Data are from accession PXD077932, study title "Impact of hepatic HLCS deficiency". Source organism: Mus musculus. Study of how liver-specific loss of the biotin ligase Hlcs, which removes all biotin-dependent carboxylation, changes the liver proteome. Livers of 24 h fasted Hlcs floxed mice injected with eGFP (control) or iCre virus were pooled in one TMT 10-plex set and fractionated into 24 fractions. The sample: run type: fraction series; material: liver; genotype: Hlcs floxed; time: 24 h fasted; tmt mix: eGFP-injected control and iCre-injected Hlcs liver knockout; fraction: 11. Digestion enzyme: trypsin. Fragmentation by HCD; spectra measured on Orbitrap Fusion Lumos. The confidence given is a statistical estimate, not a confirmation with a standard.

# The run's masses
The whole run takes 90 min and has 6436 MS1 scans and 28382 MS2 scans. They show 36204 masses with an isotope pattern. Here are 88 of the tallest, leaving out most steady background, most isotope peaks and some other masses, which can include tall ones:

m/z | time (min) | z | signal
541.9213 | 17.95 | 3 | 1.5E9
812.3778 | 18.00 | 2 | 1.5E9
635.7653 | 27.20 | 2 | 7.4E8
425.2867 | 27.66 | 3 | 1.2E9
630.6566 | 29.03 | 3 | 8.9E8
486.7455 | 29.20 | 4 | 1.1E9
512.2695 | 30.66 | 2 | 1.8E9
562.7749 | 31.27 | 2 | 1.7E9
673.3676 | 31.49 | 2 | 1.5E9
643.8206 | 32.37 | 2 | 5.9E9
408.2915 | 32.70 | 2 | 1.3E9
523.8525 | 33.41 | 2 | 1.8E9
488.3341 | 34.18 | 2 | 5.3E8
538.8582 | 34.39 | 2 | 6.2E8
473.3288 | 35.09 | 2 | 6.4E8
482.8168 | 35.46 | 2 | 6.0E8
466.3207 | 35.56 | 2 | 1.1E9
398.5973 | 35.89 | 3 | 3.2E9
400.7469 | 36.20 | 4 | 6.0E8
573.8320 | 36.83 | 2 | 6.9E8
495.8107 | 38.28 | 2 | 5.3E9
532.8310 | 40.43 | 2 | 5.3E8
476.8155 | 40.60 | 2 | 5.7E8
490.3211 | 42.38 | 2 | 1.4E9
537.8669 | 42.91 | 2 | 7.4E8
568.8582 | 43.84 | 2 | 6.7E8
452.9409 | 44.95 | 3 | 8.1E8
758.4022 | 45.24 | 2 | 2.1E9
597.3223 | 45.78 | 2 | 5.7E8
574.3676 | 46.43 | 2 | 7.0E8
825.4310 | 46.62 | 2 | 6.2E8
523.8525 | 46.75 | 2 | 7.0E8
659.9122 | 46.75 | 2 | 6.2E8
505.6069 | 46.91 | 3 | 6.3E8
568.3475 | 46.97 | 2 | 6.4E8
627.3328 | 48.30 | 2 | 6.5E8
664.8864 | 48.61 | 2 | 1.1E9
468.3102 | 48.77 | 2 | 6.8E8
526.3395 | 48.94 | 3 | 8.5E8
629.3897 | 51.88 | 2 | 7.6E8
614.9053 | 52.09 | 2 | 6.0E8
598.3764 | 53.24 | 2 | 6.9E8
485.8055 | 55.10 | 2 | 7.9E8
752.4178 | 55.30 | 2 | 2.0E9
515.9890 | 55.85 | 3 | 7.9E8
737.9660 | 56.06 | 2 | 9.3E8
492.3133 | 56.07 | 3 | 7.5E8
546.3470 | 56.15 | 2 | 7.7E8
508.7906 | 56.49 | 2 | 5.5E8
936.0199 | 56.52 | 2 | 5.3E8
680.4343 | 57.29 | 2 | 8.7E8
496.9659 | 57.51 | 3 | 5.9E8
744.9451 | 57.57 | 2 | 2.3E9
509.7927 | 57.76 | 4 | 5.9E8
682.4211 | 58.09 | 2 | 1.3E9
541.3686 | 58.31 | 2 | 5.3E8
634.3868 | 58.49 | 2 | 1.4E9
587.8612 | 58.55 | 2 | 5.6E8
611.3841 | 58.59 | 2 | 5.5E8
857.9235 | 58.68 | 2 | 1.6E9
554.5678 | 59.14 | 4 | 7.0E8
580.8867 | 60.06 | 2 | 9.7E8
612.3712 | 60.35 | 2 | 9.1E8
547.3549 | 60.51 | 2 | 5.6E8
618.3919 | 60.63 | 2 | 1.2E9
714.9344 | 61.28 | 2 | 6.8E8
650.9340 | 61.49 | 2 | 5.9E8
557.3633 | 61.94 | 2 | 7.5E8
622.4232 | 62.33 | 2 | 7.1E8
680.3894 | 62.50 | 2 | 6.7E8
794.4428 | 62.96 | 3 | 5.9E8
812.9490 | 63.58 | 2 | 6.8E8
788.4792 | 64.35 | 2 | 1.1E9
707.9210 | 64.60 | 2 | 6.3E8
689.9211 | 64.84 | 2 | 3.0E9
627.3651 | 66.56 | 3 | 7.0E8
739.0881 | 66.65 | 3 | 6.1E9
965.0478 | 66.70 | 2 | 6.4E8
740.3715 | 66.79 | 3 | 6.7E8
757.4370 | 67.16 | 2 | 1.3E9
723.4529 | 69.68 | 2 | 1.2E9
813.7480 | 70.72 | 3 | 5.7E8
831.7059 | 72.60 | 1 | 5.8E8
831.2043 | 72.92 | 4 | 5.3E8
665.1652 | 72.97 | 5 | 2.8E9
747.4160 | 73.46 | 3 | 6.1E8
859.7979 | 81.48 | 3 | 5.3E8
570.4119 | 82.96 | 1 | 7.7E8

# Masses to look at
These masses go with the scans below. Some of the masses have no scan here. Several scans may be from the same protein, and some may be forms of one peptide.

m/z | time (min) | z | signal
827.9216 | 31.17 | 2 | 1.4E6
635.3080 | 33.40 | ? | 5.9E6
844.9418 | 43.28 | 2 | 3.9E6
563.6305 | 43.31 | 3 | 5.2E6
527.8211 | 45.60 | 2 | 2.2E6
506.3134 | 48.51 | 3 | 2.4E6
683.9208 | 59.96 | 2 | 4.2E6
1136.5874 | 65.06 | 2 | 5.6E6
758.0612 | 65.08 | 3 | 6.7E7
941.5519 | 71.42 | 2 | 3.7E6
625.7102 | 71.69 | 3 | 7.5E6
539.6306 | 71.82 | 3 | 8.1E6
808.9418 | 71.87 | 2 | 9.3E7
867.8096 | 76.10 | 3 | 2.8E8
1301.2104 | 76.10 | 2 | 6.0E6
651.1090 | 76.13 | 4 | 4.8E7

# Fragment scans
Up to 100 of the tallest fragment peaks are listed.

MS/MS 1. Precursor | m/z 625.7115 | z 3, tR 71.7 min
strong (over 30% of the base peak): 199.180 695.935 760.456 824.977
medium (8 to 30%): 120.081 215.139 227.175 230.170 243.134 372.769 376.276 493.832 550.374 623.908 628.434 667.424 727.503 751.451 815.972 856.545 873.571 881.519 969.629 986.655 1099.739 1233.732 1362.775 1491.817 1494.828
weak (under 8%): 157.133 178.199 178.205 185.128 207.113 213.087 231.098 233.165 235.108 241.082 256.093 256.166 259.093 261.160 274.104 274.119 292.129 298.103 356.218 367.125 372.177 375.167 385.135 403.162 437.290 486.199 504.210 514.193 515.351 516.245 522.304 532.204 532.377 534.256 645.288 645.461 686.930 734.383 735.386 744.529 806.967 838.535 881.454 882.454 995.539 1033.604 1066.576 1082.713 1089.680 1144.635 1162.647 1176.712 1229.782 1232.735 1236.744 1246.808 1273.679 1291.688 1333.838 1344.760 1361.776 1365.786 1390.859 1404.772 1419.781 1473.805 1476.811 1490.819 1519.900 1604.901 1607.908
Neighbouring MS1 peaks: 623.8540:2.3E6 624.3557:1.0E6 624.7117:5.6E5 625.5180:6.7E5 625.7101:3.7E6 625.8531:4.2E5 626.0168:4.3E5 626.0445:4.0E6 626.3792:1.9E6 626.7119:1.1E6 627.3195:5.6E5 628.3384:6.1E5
Fragment ions: 376.276 -> y1, 532.377 -> y2, 645.461 -> y3, 744.529 -> y4, 372.769 -> y4(2+), 873.571 -> y5, 437.290 -> y5(2+), 986.655 -> y6, 493.832 -> y6(2+), 1099.739 -> y7, 550.374 -> y7(2+), 1246.808 -> y8, 623.908 -> y8(2+), 1333.838 -> y9, 667.424 -> y9(2+), 1390.859 -> y10, 695.935 -> y10(2+), 1519.900 -> y11, 760.456 -> y11(2+), 824.977 -> y12(2+), 881.519 -> y13(2+), 227.175 -> b2, 356.218 -> b3, 515.351 -> y2-17, 628.434 -> y3-17, 727.503 -> y4-17, 856.545 -> y5-17, 969.629 -> y6-17, 1082.713 -> y7-17, 1229.782 -> y8-17, 686.930 -> y10-18(2+), 751.451 -> y11-18(2+), 815.972 -> y12-18(2+), 199.180 -> a2, 207.113 -> internal SF-28, 215.139 -> internal LE-28, 231.098 -> internal EE-28, 233.165 -> internal FL-28, 235.108 -> internal SF, 241.082 -> internal EE-18, 243.134 -> internal LE, 256.093 -> internal EGS-18, 259.093 -> internal EE, 261.160 -> internal FL, 274.104 -> internal EGS, 274.119 -> internal GSF-18, 292.129 -> internal GSF, 372.177 -> internal LEE, 120.081 -> immonium F, 230.170 -> tag ion
First choice: ILEEGSFLLEVLRK(tmt)
Confidence: 0.99

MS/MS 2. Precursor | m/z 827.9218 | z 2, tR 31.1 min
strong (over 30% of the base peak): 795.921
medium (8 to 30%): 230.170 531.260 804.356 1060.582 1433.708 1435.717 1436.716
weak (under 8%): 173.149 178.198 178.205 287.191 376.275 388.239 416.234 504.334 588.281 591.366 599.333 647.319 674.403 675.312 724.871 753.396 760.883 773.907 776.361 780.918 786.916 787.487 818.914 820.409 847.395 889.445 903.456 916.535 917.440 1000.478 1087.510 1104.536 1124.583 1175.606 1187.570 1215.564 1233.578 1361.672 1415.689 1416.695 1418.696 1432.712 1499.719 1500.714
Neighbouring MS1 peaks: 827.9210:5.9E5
Fragment ions: 376.275 -> y1, 504.334 -> y2, 591.366 -> y3, 1124.583 -> y8, 287.191 -> b1, 416.234 -> b2, 531.260 -> b3, 588.281 -> b4, 675.312 -> b5, 804.356 -> b6, 917.440 -> b7, 674.403 -> y4-64, 787.487 -> y5-64, 916.535 -> y6-64, 1060.582 -> y8-64, 1175.606 -> y9-64, 1000.478 -> b8-64, 1087.510 -> b9-64, 1215.564 -> b10-64, 388.239 -> a2, 647.319 -> a5, 776.361 -> a6, 889.445 -> a7, 795.921 -> precursor-64(2+), 818.914 -> precursor-18(2+), 230.170 -> tag ion
First choice: (tmt)-GEDGSELM(ox)SQK(tmt)
Confidence: 0.99

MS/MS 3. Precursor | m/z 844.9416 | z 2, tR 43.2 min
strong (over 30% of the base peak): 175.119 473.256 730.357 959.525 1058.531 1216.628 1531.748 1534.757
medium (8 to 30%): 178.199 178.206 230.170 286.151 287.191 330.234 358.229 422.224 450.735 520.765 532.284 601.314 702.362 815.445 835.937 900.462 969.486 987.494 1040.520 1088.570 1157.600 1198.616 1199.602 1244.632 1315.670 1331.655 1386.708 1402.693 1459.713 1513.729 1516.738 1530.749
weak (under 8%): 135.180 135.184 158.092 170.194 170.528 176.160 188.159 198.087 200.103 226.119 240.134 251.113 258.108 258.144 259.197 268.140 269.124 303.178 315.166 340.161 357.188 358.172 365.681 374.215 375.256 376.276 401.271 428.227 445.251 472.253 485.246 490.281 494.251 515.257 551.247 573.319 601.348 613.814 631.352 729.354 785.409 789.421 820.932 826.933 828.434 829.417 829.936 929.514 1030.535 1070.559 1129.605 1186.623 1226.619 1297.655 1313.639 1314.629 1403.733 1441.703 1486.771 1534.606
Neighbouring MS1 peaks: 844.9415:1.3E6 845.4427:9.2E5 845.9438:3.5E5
Fragment ions: 175.119 -> y1, 303.178 -> y2, 374.215 -> y3, 445.251 -> y4, 532.284 -> y5, 631.352 -> y6, 789.421 -> y8, 959.525 -> y10, 1088.570 -> y11, 1216.628 -> y12, 1331.655 -> y13, 1402.693 -> y14, 287.191 -> b1, 358.229 -> b2, 473.256 -> b3, 601.314 -> b4, 730.357 -> b5, 900.462 -> b7, 987.494 -> b8, 1058.531 -> b9, 1157.600 -> b10, 1244.632 -> b11, 1315.670 -> b12, 1386.708 -> b13, 158.092 -> y1-17, 286.151 -> y2-17, 357.188 -> y3-17, 428.227 -> y4-17, 515.257 -> y5-17, 828.434 -> y9-18, 829.417 -> y9-17, 1070.559 -> y11-18, 1198.616 -> y12-18, 1199.602 -> y12-17, 1313.639 -> y13-18, 1314.629 -> y13-17, 969.486 -> b8-18, 1040.520 -> b9-18, 1226.619 -> b11-18, 1297.655 -> b12-18, 259.197 -> a1, 330.234 -> a2, 573.319 -> a4, 702.362 -> a5, 1030.535 -> a9, 1129.605 -> a10, 835.937 -> precursor-18(2+), 200.103 -> internal AQ, 240.134 -> internal IGS-18, 258.108 -> internal QE, 258.144 -> internal IGS, 315.166 -> internal GSAV, 358.172 -> internal SAAQ, 230.170 -> tag ion
First choice: (tmt)-GADQEIGSAVSAAQR
Confidence: 0.99

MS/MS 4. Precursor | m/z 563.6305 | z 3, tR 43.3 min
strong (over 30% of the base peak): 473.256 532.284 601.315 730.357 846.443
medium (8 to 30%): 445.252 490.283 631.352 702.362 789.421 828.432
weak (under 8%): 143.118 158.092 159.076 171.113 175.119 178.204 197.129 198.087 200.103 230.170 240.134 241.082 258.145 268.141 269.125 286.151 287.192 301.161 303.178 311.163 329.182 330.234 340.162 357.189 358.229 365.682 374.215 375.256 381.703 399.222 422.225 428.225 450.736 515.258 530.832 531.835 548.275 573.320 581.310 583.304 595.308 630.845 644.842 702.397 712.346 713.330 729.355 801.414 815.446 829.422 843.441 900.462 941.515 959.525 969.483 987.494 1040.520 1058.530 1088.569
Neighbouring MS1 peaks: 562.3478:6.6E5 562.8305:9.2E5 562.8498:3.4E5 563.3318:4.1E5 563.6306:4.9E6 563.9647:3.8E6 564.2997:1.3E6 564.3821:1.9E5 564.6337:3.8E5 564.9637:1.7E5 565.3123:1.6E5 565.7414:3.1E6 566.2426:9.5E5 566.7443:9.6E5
Same neutral mass as scan 3, in a different charge state and at about the same time. Shared peaks include that scan's y2, y3, y4, y5, y6, y8, y10 and y11.
Fragment ions: 175.119 -> y1, 303.178 -> y2, 374.215 -> y3, 445.252 -> y4, 532.284 -> y5, 631.352 -> y6, 702.397 -> y7, 789.421 -> y8, 846.443 -> y9, 959.525 -> y10, 1088.569 -> y11, 287.192 -> b1, 358.229 -> b2, 473.256 -> b3, 601.315 -> b4, 730.357 -> b5, 843.441 -> b6, 900.462 -> b7, 987.494 -> b8, 1058.530 -> b9, 158.092 -> y1-17, 286.151 -> y2-17, 357.189 -> y3-17, 428.225 -> y4-17, 515.258 -> y5-17, 828.432 -> y9-18, 829.422 -> y9-17, 941.515 -> y10-18, 583.304 -> b4-18, 712.346 -> b5-18, 713.330 -> b5-17, 969.483 -> b8-18, 1040.520 -> b9-18, 330.234 -> a2, 573.320 -> a4, 702.362 -> a5, 815.446 -> a6, 143.118 -> internal IG-28, 159.076 -> internal SA, 171.113 -> internal IG, 200.103 -> internal AQ, 240.134 -> internal IGS-18, 258.145 -> internal IGS, 329.182 -> internal IGSA, 230.170 -> tag ion
First choice: (tmt)-GADQEIGSAVSAAQR
Confidence: 0.99

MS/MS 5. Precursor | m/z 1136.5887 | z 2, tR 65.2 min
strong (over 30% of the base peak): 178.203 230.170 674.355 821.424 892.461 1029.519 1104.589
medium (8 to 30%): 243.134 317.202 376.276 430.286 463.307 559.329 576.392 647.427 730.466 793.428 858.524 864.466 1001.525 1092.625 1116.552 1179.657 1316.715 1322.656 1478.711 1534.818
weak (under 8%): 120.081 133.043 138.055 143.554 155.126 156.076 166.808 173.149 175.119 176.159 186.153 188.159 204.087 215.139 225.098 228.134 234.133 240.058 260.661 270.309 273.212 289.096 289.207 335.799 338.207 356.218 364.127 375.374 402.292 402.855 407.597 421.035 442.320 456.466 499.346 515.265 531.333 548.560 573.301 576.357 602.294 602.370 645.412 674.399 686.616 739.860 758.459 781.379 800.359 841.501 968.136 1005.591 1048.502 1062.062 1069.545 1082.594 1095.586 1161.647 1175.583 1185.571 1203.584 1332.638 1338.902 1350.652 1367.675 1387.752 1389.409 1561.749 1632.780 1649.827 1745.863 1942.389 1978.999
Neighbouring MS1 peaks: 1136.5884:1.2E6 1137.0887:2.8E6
Fragment ions: 376.276 -> y1, 463.307 -> y2, 576.392 -> y3, 647.427 -> y4, 317.202 -> b1, 430.286 -> b2, 559.329 -> b3, 674.355 -> b4, 821.424 -> b5, 892.461 -> b6, 1029.519 -> b7, 1116.552 -> b8, 1203.584 -> b9, 602.294 -> b9(2+), 1350.652 -> b10, 1478.711 -> b11, 739.860 -> b11(2+), 730.466 -> y5-64, 858.524 -> y6-64, 1005.591 -> y7-64, 1092.625 -> y8-64, 1179.657 -> y9-64, 1316.715 -> y10-64, 1387.752 -> y11-64, 1534.818 -> y12-64, 1185.571 -> b9-18, 1332.638 -> b10-18, 1561.749 -> b12-64, 1632.780 -> b13-64, 1745.863 -> b14-64, 289.207 -> a1, 402.292 -> a2, 531.333 -> a3, 793.428 -> a5, 864.466 -> a6, 1001.525 -> a7, 1175.583 -> a9, 1322.656 -> a10, 1104.589 -> precursor-64(2+), 215.139 -> internal IE-28, 225.098 -> internal HS, 243.134 -> internal IE, 120.081 -> immonium F, 230.170 -> tag ion
First choice: (tmt)-SIEDFAHSSFQM(ox)ALSK(tmt)
Confidence: 0.99

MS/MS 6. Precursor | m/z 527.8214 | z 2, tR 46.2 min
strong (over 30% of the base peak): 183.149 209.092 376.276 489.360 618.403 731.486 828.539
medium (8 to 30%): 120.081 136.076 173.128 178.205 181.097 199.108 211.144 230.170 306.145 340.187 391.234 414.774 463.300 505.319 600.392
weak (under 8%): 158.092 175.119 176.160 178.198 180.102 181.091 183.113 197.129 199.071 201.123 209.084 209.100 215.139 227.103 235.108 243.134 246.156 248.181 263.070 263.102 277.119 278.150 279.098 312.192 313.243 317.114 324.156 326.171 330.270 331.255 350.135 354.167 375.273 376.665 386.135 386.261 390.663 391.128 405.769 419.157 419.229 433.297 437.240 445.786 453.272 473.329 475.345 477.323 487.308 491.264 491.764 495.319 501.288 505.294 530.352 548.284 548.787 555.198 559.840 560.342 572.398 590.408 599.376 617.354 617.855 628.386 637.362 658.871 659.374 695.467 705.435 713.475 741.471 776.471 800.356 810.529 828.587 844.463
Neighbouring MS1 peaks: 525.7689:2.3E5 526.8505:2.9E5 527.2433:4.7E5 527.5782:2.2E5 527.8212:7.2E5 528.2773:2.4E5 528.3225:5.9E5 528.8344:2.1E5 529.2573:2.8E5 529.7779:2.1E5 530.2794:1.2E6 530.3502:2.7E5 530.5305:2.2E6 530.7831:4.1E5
Fragment ions: 376.276 -> y1, 489.360 -> y2, 618.403 -> y3, 731.486 -> y4, 828.539 -> y5, 414.774 -> y5(2+), 463.300 -> y6(2+), 227.103 -> b2, 324.156 -> b3, 437.240 -> b4, 600.392 -> y3-18, 713.475 -> y4-18, 810.529 -> y5-18, 405.769 -> y5-18(2+), 209.092 -> b2-18, 306.145 -> b3-18, 419.229 -> b4-18, 199.108 -> a2, 183.149 -> internal PL-28, 211.144 -> internal PL, 215.139 -> internal LE-28, 243.134 -> internal LE, 340.187 -> internal PLE, 453.272 -> internal PLEL, 230.170 -> tag ion
First choice: EPPLELK(tmt)
Confidence: 0.99

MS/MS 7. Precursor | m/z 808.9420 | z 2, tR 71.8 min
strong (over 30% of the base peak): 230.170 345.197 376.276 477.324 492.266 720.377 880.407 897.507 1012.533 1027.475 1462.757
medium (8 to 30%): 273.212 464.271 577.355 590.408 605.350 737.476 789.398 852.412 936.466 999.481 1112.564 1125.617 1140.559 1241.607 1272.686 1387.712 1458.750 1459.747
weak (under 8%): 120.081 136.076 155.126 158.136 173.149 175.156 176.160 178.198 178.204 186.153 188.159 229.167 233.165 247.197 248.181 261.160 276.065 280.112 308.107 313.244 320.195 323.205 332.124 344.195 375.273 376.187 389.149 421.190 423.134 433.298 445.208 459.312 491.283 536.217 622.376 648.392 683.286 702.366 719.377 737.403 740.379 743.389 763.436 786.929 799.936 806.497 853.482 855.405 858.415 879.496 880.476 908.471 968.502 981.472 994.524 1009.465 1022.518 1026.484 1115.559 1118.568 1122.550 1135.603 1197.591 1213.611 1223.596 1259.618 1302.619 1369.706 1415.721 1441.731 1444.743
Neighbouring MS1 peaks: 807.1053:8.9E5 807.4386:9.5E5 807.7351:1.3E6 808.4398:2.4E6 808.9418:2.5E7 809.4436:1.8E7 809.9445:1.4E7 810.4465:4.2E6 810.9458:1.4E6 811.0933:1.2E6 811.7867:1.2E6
Fragment ions: 376.276 -> y1, 477.324 -> y2, 590.408 -> y3, 737.476 -> y4, 897.507 -> y5, 1012.533 -> y6, 1125.617 -> y7, 1272.686 -> y8, 345.197 -> b1, 492.266 -> b2, 605.350 -> b3, 720.377 -> b4, 880.407 -> b5, 1027.475 -> b6, 1140.559 -> b7, 1241.607 -> b8, 459.312 -> y2-18, 879.496 -> y5-18, 880.476 -> y5-17, 994.524 -> y6-18, 702.366 -> b4-18, 1009.465 -> b6-18, 1122.550 -> b7-18, 1223.596 -> b8-18, 464.271 -> a2, 577.355 -> a3, 852.412 -> a5, 999.481 -> a6, 1112.564 -> a7, 1213.611 -> a8, 799.936 -> precursor-18(2+), 233.165 -> internal FI-28, 261.160 -> internal FI, 276.065 -> internal DC(cam), 280.112 -> internal C(cam)F-28, 308.107 -> internal C(cam)F, 376.187 -> internal FID, 389.149 -> internal IDC(cam), 421.190 -> internal C(cam)FL, 423.134 -> internal DC(cam)F, 536.217 -> internal FIDC(cam), 120.081 -> immonium F, 230.170 -> tag ion
First choice: (tmt)-DFIDC(cam)FLTK(tmt)
Confidence: 0.99

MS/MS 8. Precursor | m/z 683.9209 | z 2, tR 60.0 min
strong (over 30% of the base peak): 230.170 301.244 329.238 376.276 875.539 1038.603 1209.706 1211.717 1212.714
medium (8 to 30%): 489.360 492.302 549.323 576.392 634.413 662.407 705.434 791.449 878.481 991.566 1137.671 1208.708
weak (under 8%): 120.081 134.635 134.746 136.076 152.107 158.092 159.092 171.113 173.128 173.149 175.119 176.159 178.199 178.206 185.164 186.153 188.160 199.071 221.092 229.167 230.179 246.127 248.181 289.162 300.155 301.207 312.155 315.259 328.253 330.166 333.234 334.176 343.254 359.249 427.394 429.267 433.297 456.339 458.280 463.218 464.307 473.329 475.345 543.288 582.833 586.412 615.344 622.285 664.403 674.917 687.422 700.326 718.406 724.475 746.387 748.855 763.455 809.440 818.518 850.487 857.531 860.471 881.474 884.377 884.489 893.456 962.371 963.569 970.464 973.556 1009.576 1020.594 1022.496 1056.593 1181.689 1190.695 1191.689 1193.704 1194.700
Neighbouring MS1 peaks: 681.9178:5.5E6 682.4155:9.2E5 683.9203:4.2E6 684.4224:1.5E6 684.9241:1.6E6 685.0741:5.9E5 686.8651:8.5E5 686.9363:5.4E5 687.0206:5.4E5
Fragment ions: 376.276 -> y1, 489.360 -> y2, 576.392 -> y3, 705.434 -> y4, 818.518 -> y5, 875.539 -> y6, 1038.603 -> y7, 329.238 -> b1, 492.302 -> b2, 549.323 -> b3, 662.407 -> b4, 791.449 -> b5, 878.481 -> b6, 991.566 -> b7, 359.249 -> y1-17, 687.422 -> y4-18, 857.531 -> y6-18, 429.267 -> y6-18(2+), 1020.594 -> y7-18, 860.471 -> b6-18, 973.556 -> b7-18, 301.244 -> a1, 464.307 -> a2, 634.413 -> a4, 763.455 -> a5, 850.487 -> a6, 963.569 -> a7, 674.917 -> precursor-18(2+), 171.113 -> internal GL, 221.092 -> internal YG, 300.155 -> internal GLE, 312.155 -> internal LES-18, 330.166 -> internal LES, 334.176 -> internal YGL, 463.218 -> internal YGLE, 136.076 -> immonium Y, 230.170 -> tag ion
First choice: (tmt)-VYGLESLK(tmt)
Confidence: 0.99

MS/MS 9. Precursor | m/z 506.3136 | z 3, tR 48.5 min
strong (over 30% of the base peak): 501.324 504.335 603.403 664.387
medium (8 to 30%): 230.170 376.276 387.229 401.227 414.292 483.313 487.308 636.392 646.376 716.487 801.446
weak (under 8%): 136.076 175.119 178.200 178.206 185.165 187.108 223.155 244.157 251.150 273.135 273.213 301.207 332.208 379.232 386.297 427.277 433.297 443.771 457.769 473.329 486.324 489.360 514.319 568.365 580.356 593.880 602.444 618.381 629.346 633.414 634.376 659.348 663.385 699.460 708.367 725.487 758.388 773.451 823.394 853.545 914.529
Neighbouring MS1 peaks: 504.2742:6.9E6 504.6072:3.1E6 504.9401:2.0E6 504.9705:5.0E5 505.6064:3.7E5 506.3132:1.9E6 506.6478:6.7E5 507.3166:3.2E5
Fragment ions: 376.276 -> y1, 504.335 -> y2, 603.403 -> y3, 716.487 -> y4, 853.545 -> y5, 427.277 -> y5(2+), 301.207 -> b1, 414.292 -> b2, 501.324 -> b3, 664.387 -> b4, 801.446 -> b5, 401.227 -> b5(2+), 914.529 -> b6, 457.769 -> b6(2+), 486.324 -> y2-18, 487.308 -> y2-17, 244.157 -> y2-17(2+), 699.460 -> y4-17, 483.313 -> b3-18, 646.376 -> b4-18, 273.213 -> a1, 386.297 -> a2, 473.329 -> a3, 636.392 -> a4, 773.451 -> a5, 223.155 -> internal HL-28, 251.150 -> internal HL, 136.076 -> immonium Y, 230.170 -> tag ion
First choice: (tmt)-AISYHLVQK(tmt)
Confidence: 0.99

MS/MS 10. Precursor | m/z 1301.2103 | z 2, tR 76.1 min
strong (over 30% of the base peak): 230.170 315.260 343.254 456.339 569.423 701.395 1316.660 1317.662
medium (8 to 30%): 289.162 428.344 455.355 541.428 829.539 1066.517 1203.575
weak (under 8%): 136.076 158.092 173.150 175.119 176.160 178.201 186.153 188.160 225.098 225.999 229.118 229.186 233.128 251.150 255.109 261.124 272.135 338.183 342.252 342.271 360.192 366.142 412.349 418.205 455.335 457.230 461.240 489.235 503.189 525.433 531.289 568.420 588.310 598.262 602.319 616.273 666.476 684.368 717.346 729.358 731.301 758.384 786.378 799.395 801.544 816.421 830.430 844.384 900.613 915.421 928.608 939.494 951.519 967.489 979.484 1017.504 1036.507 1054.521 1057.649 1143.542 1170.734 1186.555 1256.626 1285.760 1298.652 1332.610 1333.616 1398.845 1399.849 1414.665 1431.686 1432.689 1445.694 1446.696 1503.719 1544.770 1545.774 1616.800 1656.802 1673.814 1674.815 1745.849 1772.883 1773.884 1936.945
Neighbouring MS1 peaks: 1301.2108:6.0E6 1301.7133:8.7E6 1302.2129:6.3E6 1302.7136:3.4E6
Fragment ions: 175.119 -> y1, 289.162 -> y2, 418.205 -> y3, 531.289 -> y4, 588.310 -> y5, 701.395 -> y6, 816.421 -> y7, 979.484 -> y8, 1066.517 -> y9, 1203.575 -> y10, 1316.660 -> y11, 1431.686 -> y12, 1544.770 -> y13, 1673.814 -> y14, 1772.883 -> y15, 343.254 -> b1, 456.339 -> b2, 569.423 -> b3, 666.476 -> b4, 829.539 -> b5, 928.608 -> b6, 1057.649 -> b7, 1170.734 -> b8, 1285.760 -> b9, 1398.845 -> b10, 158.092 -> y1-17, 272.135 -> y2-17, 684.368 -> y6-17, 799.395 -> y7-17, 1186.555 -> y10-17, 1298.652 -> y11-18, 1414.665 -> y12-17, 1656.802 -> y14-17, 315.260 -> a1, 428.344 -> a2, 541.428 -> a3, 801.544 -> a5, 900.613 -> a6, 225.098 -> internal HS, 229.118 -> internal VE, 233.128 -> internal PY-28, 251.150 -> internal LH, 261.124 -> internal PY, 338.183 -> internal LHS, 360.192 -> internal PYV, 457.230 -> internal VELD, 489.235 -> internal PYVE, 503.189 -> internal HSYD, 602.319 -> internal PYVEL, 717.346 -> internal PYVELD, 136.076 -> immonium Y, 230.170 -> tag ion, 1317.662 -> y11 iso1, 1399.849 -> b10 iso1, 1432.689 -> y12 iso1, 1545.774 -> y13 iso1, 1674.815 -> y14 iso1, 1773.884 -> y15 iso1
First choice: (tmt)-LILPYVELDLHSYDLGIENR
Confidence: 0.99

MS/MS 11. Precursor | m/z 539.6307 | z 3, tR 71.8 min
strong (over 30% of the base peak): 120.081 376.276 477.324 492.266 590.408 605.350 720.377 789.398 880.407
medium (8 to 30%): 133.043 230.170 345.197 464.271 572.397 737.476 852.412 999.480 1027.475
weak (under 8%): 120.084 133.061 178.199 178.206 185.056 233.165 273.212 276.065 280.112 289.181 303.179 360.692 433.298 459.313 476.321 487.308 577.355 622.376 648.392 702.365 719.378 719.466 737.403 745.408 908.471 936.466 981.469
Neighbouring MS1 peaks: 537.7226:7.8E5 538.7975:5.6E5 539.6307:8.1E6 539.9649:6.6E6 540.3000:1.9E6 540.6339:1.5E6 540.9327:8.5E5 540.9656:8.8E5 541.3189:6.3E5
The same neutral mass as scan 7, at another charge and at about the same time. The peaks in common include that scan's b3, b4, b5, b6, y1, y2, y3 and y4.
Fragment ions: 376.276 -> y1, 477.324 -> y2, 590.408 -> y3, 737.476 -> y4, 345.197 -> b1, 492.266 -> b2, 605.350 -> b3, 720.377 -> b4, 880.407 -> b5, 1027.475 -> b6, 459.313 -> y2-18, 572.397 -> y3-18, 719.466 -> y4-18, 702.365 -> b4-18, 464.271 -> a2, 577.355 -> a3, 852.412 -> a5, 999.480 -> a6, 276.065 -> internal DC(cam), 120.081 -> immonium F, 133.043 -> immonium C(cam), 230.170 -> tag ion
First choice: (tmt)-DFIDC(cam)FLTK(tmt)
Confidence: 0.99

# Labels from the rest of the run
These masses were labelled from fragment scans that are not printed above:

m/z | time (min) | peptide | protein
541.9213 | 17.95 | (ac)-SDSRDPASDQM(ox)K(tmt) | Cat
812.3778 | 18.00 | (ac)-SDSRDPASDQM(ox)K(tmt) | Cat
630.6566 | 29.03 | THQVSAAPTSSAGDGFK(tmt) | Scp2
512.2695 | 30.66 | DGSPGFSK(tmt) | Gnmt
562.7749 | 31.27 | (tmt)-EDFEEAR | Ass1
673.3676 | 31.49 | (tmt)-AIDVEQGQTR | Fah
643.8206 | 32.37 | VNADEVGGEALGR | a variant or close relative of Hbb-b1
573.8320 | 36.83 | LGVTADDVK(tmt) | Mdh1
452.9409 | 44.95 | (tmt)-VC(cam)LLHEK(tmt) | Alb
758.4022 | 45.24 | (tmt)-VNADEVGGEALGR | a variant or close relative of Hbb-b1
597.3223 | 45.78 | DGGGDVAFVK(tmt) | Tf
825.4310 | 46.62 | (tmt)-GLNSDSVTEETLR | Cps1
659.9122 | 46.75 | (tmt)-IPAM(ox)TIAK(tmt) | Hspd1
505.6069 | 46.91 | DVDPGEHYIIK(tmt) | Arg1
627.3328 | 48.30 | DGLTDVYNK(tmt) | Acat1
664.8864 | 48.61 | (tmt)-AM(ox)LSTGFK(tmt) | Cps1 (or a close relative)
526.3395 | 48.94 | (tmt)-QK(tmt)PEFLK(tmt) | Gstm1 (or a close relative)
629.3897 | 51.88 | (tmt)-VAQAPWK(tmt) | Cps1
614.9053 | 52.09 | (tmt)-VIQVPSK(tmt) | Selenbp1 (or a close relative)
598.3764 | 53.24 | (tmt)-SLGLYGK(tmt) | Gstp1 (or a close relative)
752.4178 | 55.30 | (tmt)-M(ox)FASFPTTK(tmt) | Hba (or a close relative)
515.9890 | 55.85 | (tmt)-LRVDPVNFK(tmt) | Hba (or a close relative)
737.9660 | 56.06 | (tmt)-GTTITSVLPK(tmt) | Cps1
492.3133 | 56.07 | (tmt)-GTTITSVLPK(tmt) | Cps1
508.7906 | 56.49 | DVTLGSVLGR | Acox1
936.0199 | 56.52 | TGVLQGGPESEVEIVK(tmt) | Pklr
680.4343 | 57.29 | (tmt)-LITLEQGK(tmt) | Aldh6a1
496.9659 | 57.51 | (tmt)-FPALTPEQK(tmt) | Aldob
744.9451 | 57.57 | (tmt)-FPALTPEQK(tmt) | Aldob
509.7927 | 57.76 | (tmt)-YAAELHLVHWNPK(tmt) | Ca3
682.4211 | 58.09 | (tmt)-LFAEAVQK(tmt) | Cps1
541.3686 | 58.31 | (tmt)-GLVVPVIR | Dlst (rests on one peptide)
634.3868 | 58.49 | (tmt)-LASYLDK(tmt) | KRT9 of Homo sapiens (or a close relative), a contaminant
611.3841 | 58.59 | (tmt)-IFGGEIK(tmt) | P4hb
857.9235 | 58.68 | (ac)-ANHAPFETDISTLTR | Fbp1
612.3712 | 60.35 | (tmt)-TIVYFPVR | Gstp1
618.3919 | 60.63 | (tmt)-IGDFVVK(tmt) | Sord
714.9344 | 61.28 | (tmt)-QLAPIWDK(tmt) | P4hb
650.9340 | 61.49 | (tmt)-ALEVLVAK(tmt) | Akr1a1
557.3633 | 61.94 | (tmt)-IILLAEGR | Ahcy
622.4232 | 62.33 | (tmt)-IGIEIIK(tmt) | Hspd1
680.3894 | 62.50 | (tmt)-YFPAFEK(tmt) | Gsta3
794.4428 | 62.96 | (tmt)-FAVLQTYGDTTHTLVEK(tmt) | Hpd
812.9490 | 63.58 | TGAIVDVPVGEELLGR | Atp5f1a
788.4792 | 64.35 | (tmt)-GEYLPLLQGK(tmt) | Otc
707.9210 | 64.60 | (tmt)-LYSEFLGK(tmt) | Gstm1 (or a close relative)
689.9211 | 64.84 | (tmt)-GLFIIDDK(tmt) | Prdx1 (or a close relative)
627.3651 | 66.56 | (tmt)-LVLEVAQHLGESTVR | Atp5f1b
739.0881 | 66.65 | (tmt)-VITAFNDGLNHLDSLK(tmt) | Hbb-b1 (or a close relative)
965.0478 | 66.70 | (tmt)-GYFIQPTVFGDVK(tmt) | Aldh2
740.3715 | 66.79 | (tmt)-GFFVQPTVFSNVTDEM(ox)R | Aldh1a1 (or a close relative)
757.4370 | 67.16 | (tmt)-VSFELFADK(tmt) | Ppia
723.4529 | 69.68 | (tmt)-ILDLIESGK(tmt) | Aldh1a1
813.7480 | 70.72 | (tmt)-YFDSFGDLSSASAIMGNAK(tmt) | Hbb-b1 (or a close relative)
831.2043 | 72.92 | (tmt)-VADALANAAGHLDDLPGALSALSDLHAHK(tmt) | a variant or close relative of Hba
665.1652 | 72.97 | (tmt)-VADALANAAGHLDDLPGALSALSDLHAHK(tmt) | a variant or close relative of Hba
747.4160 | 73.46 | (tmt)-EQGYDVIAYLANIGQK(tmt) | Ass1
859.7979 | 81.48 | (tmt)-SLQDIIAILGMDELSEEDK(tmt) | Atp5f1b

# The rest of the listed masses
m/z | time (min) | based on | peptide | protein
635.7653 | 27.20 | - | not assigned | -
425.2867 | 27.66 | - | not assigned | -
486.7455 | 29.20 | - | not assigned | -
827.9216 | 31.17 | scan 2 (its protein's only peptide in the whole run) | (tmt)-GEDGSELM(ox)SQK(tmt) | Nfxl1 (rests on one peptide)
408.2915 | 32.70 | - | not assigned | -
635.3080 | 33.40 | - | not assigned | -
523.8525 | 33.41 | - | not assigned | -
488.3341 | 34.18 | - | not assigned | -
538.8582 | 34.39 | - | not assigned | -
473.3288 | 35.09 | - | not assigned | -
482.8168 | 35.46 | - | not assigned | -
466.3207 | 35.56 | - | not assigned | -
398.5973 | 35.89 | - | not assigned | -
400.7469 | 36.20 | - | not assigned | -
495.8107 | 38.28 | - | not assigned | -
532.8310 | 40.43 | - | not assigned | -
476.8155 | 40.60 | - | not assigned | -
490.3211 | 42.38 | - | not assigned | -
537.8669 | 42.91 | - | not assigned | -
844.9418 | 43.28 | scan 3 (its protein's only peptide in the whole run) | (tmt)-GADQEIGSAVSAAQR | Eif2b4 (rests on one peptide)
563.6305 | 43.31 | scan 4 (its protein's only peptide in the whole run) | (tmt)-GADQEIGSAVSAAQR | Eif2b4 (rests on one peptide)
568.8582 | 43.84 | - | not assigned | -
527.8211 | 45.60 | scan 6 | EPPLELK(tmt) | Arpc2
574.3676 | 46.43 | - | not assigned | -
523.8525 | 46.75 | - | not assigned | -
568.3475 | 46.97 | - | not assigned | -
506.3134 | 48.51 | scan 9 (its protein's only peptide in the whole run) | (tmt)-AISYHLVQK(tmt) | Tbrg4 (rests on one peptide)
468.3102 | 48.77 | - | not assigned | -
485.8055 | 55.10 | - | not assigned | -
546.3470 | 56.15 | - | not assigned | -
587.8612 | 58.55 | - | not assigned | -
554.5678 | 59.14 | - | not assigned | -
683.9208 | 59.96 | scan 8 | (tmt)-VYGLESLK(tmt) | Insr
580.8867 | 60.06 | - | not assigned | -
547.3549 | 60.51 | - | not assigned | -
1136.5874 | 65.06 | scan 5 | (tmt)-SIEDFAHSSFQM(ox)ALSK(tmt) | Idh1
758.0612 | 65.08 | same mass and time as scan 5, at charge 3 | (tmt)-SIEDFAHSSFQM(ox)ALSK(tmt) | Idh1
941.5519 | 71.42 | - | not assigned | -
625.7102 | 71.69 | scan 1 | ILEEGSFLLEVLRK(tmt) | Cyp2f2
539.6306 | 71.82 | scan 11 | (tmt)-DFIDC(cam)FLTK(tmt) | Cyp2f2
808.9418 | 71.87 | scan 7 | (tmt)-DFIDC(cam)FLTK(tmt) | Cyp2f2
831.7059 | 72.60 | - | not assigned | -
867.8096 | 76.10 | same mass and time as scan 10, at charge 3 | (tmt)-LILPYVELDLHSYDLGIENR | Idh1
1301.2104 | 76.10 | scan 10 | (tmt)-LILPYVELDLHSYDLGIENR | Idh1
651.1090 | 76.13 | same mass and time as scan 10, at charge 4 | (tmt)-LILPYVELDLHSYDLGIENR | Idh1
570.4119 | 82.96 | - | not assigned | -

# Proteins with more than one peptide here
- Scans 1, 7 and 11: 2 peptides of Cytochrome P450 2F2 (Cyp2f2, P33267). These scans cover residues 146-159 and 263-271 of its 491 residues.
- Scans 5 and 10: 2 peptides of Isocitrate dehydrogenase [NADP] cytoplasmic (Idh1, O88844). These scans cover residues 30-49 and 188-203 of its 414 residues.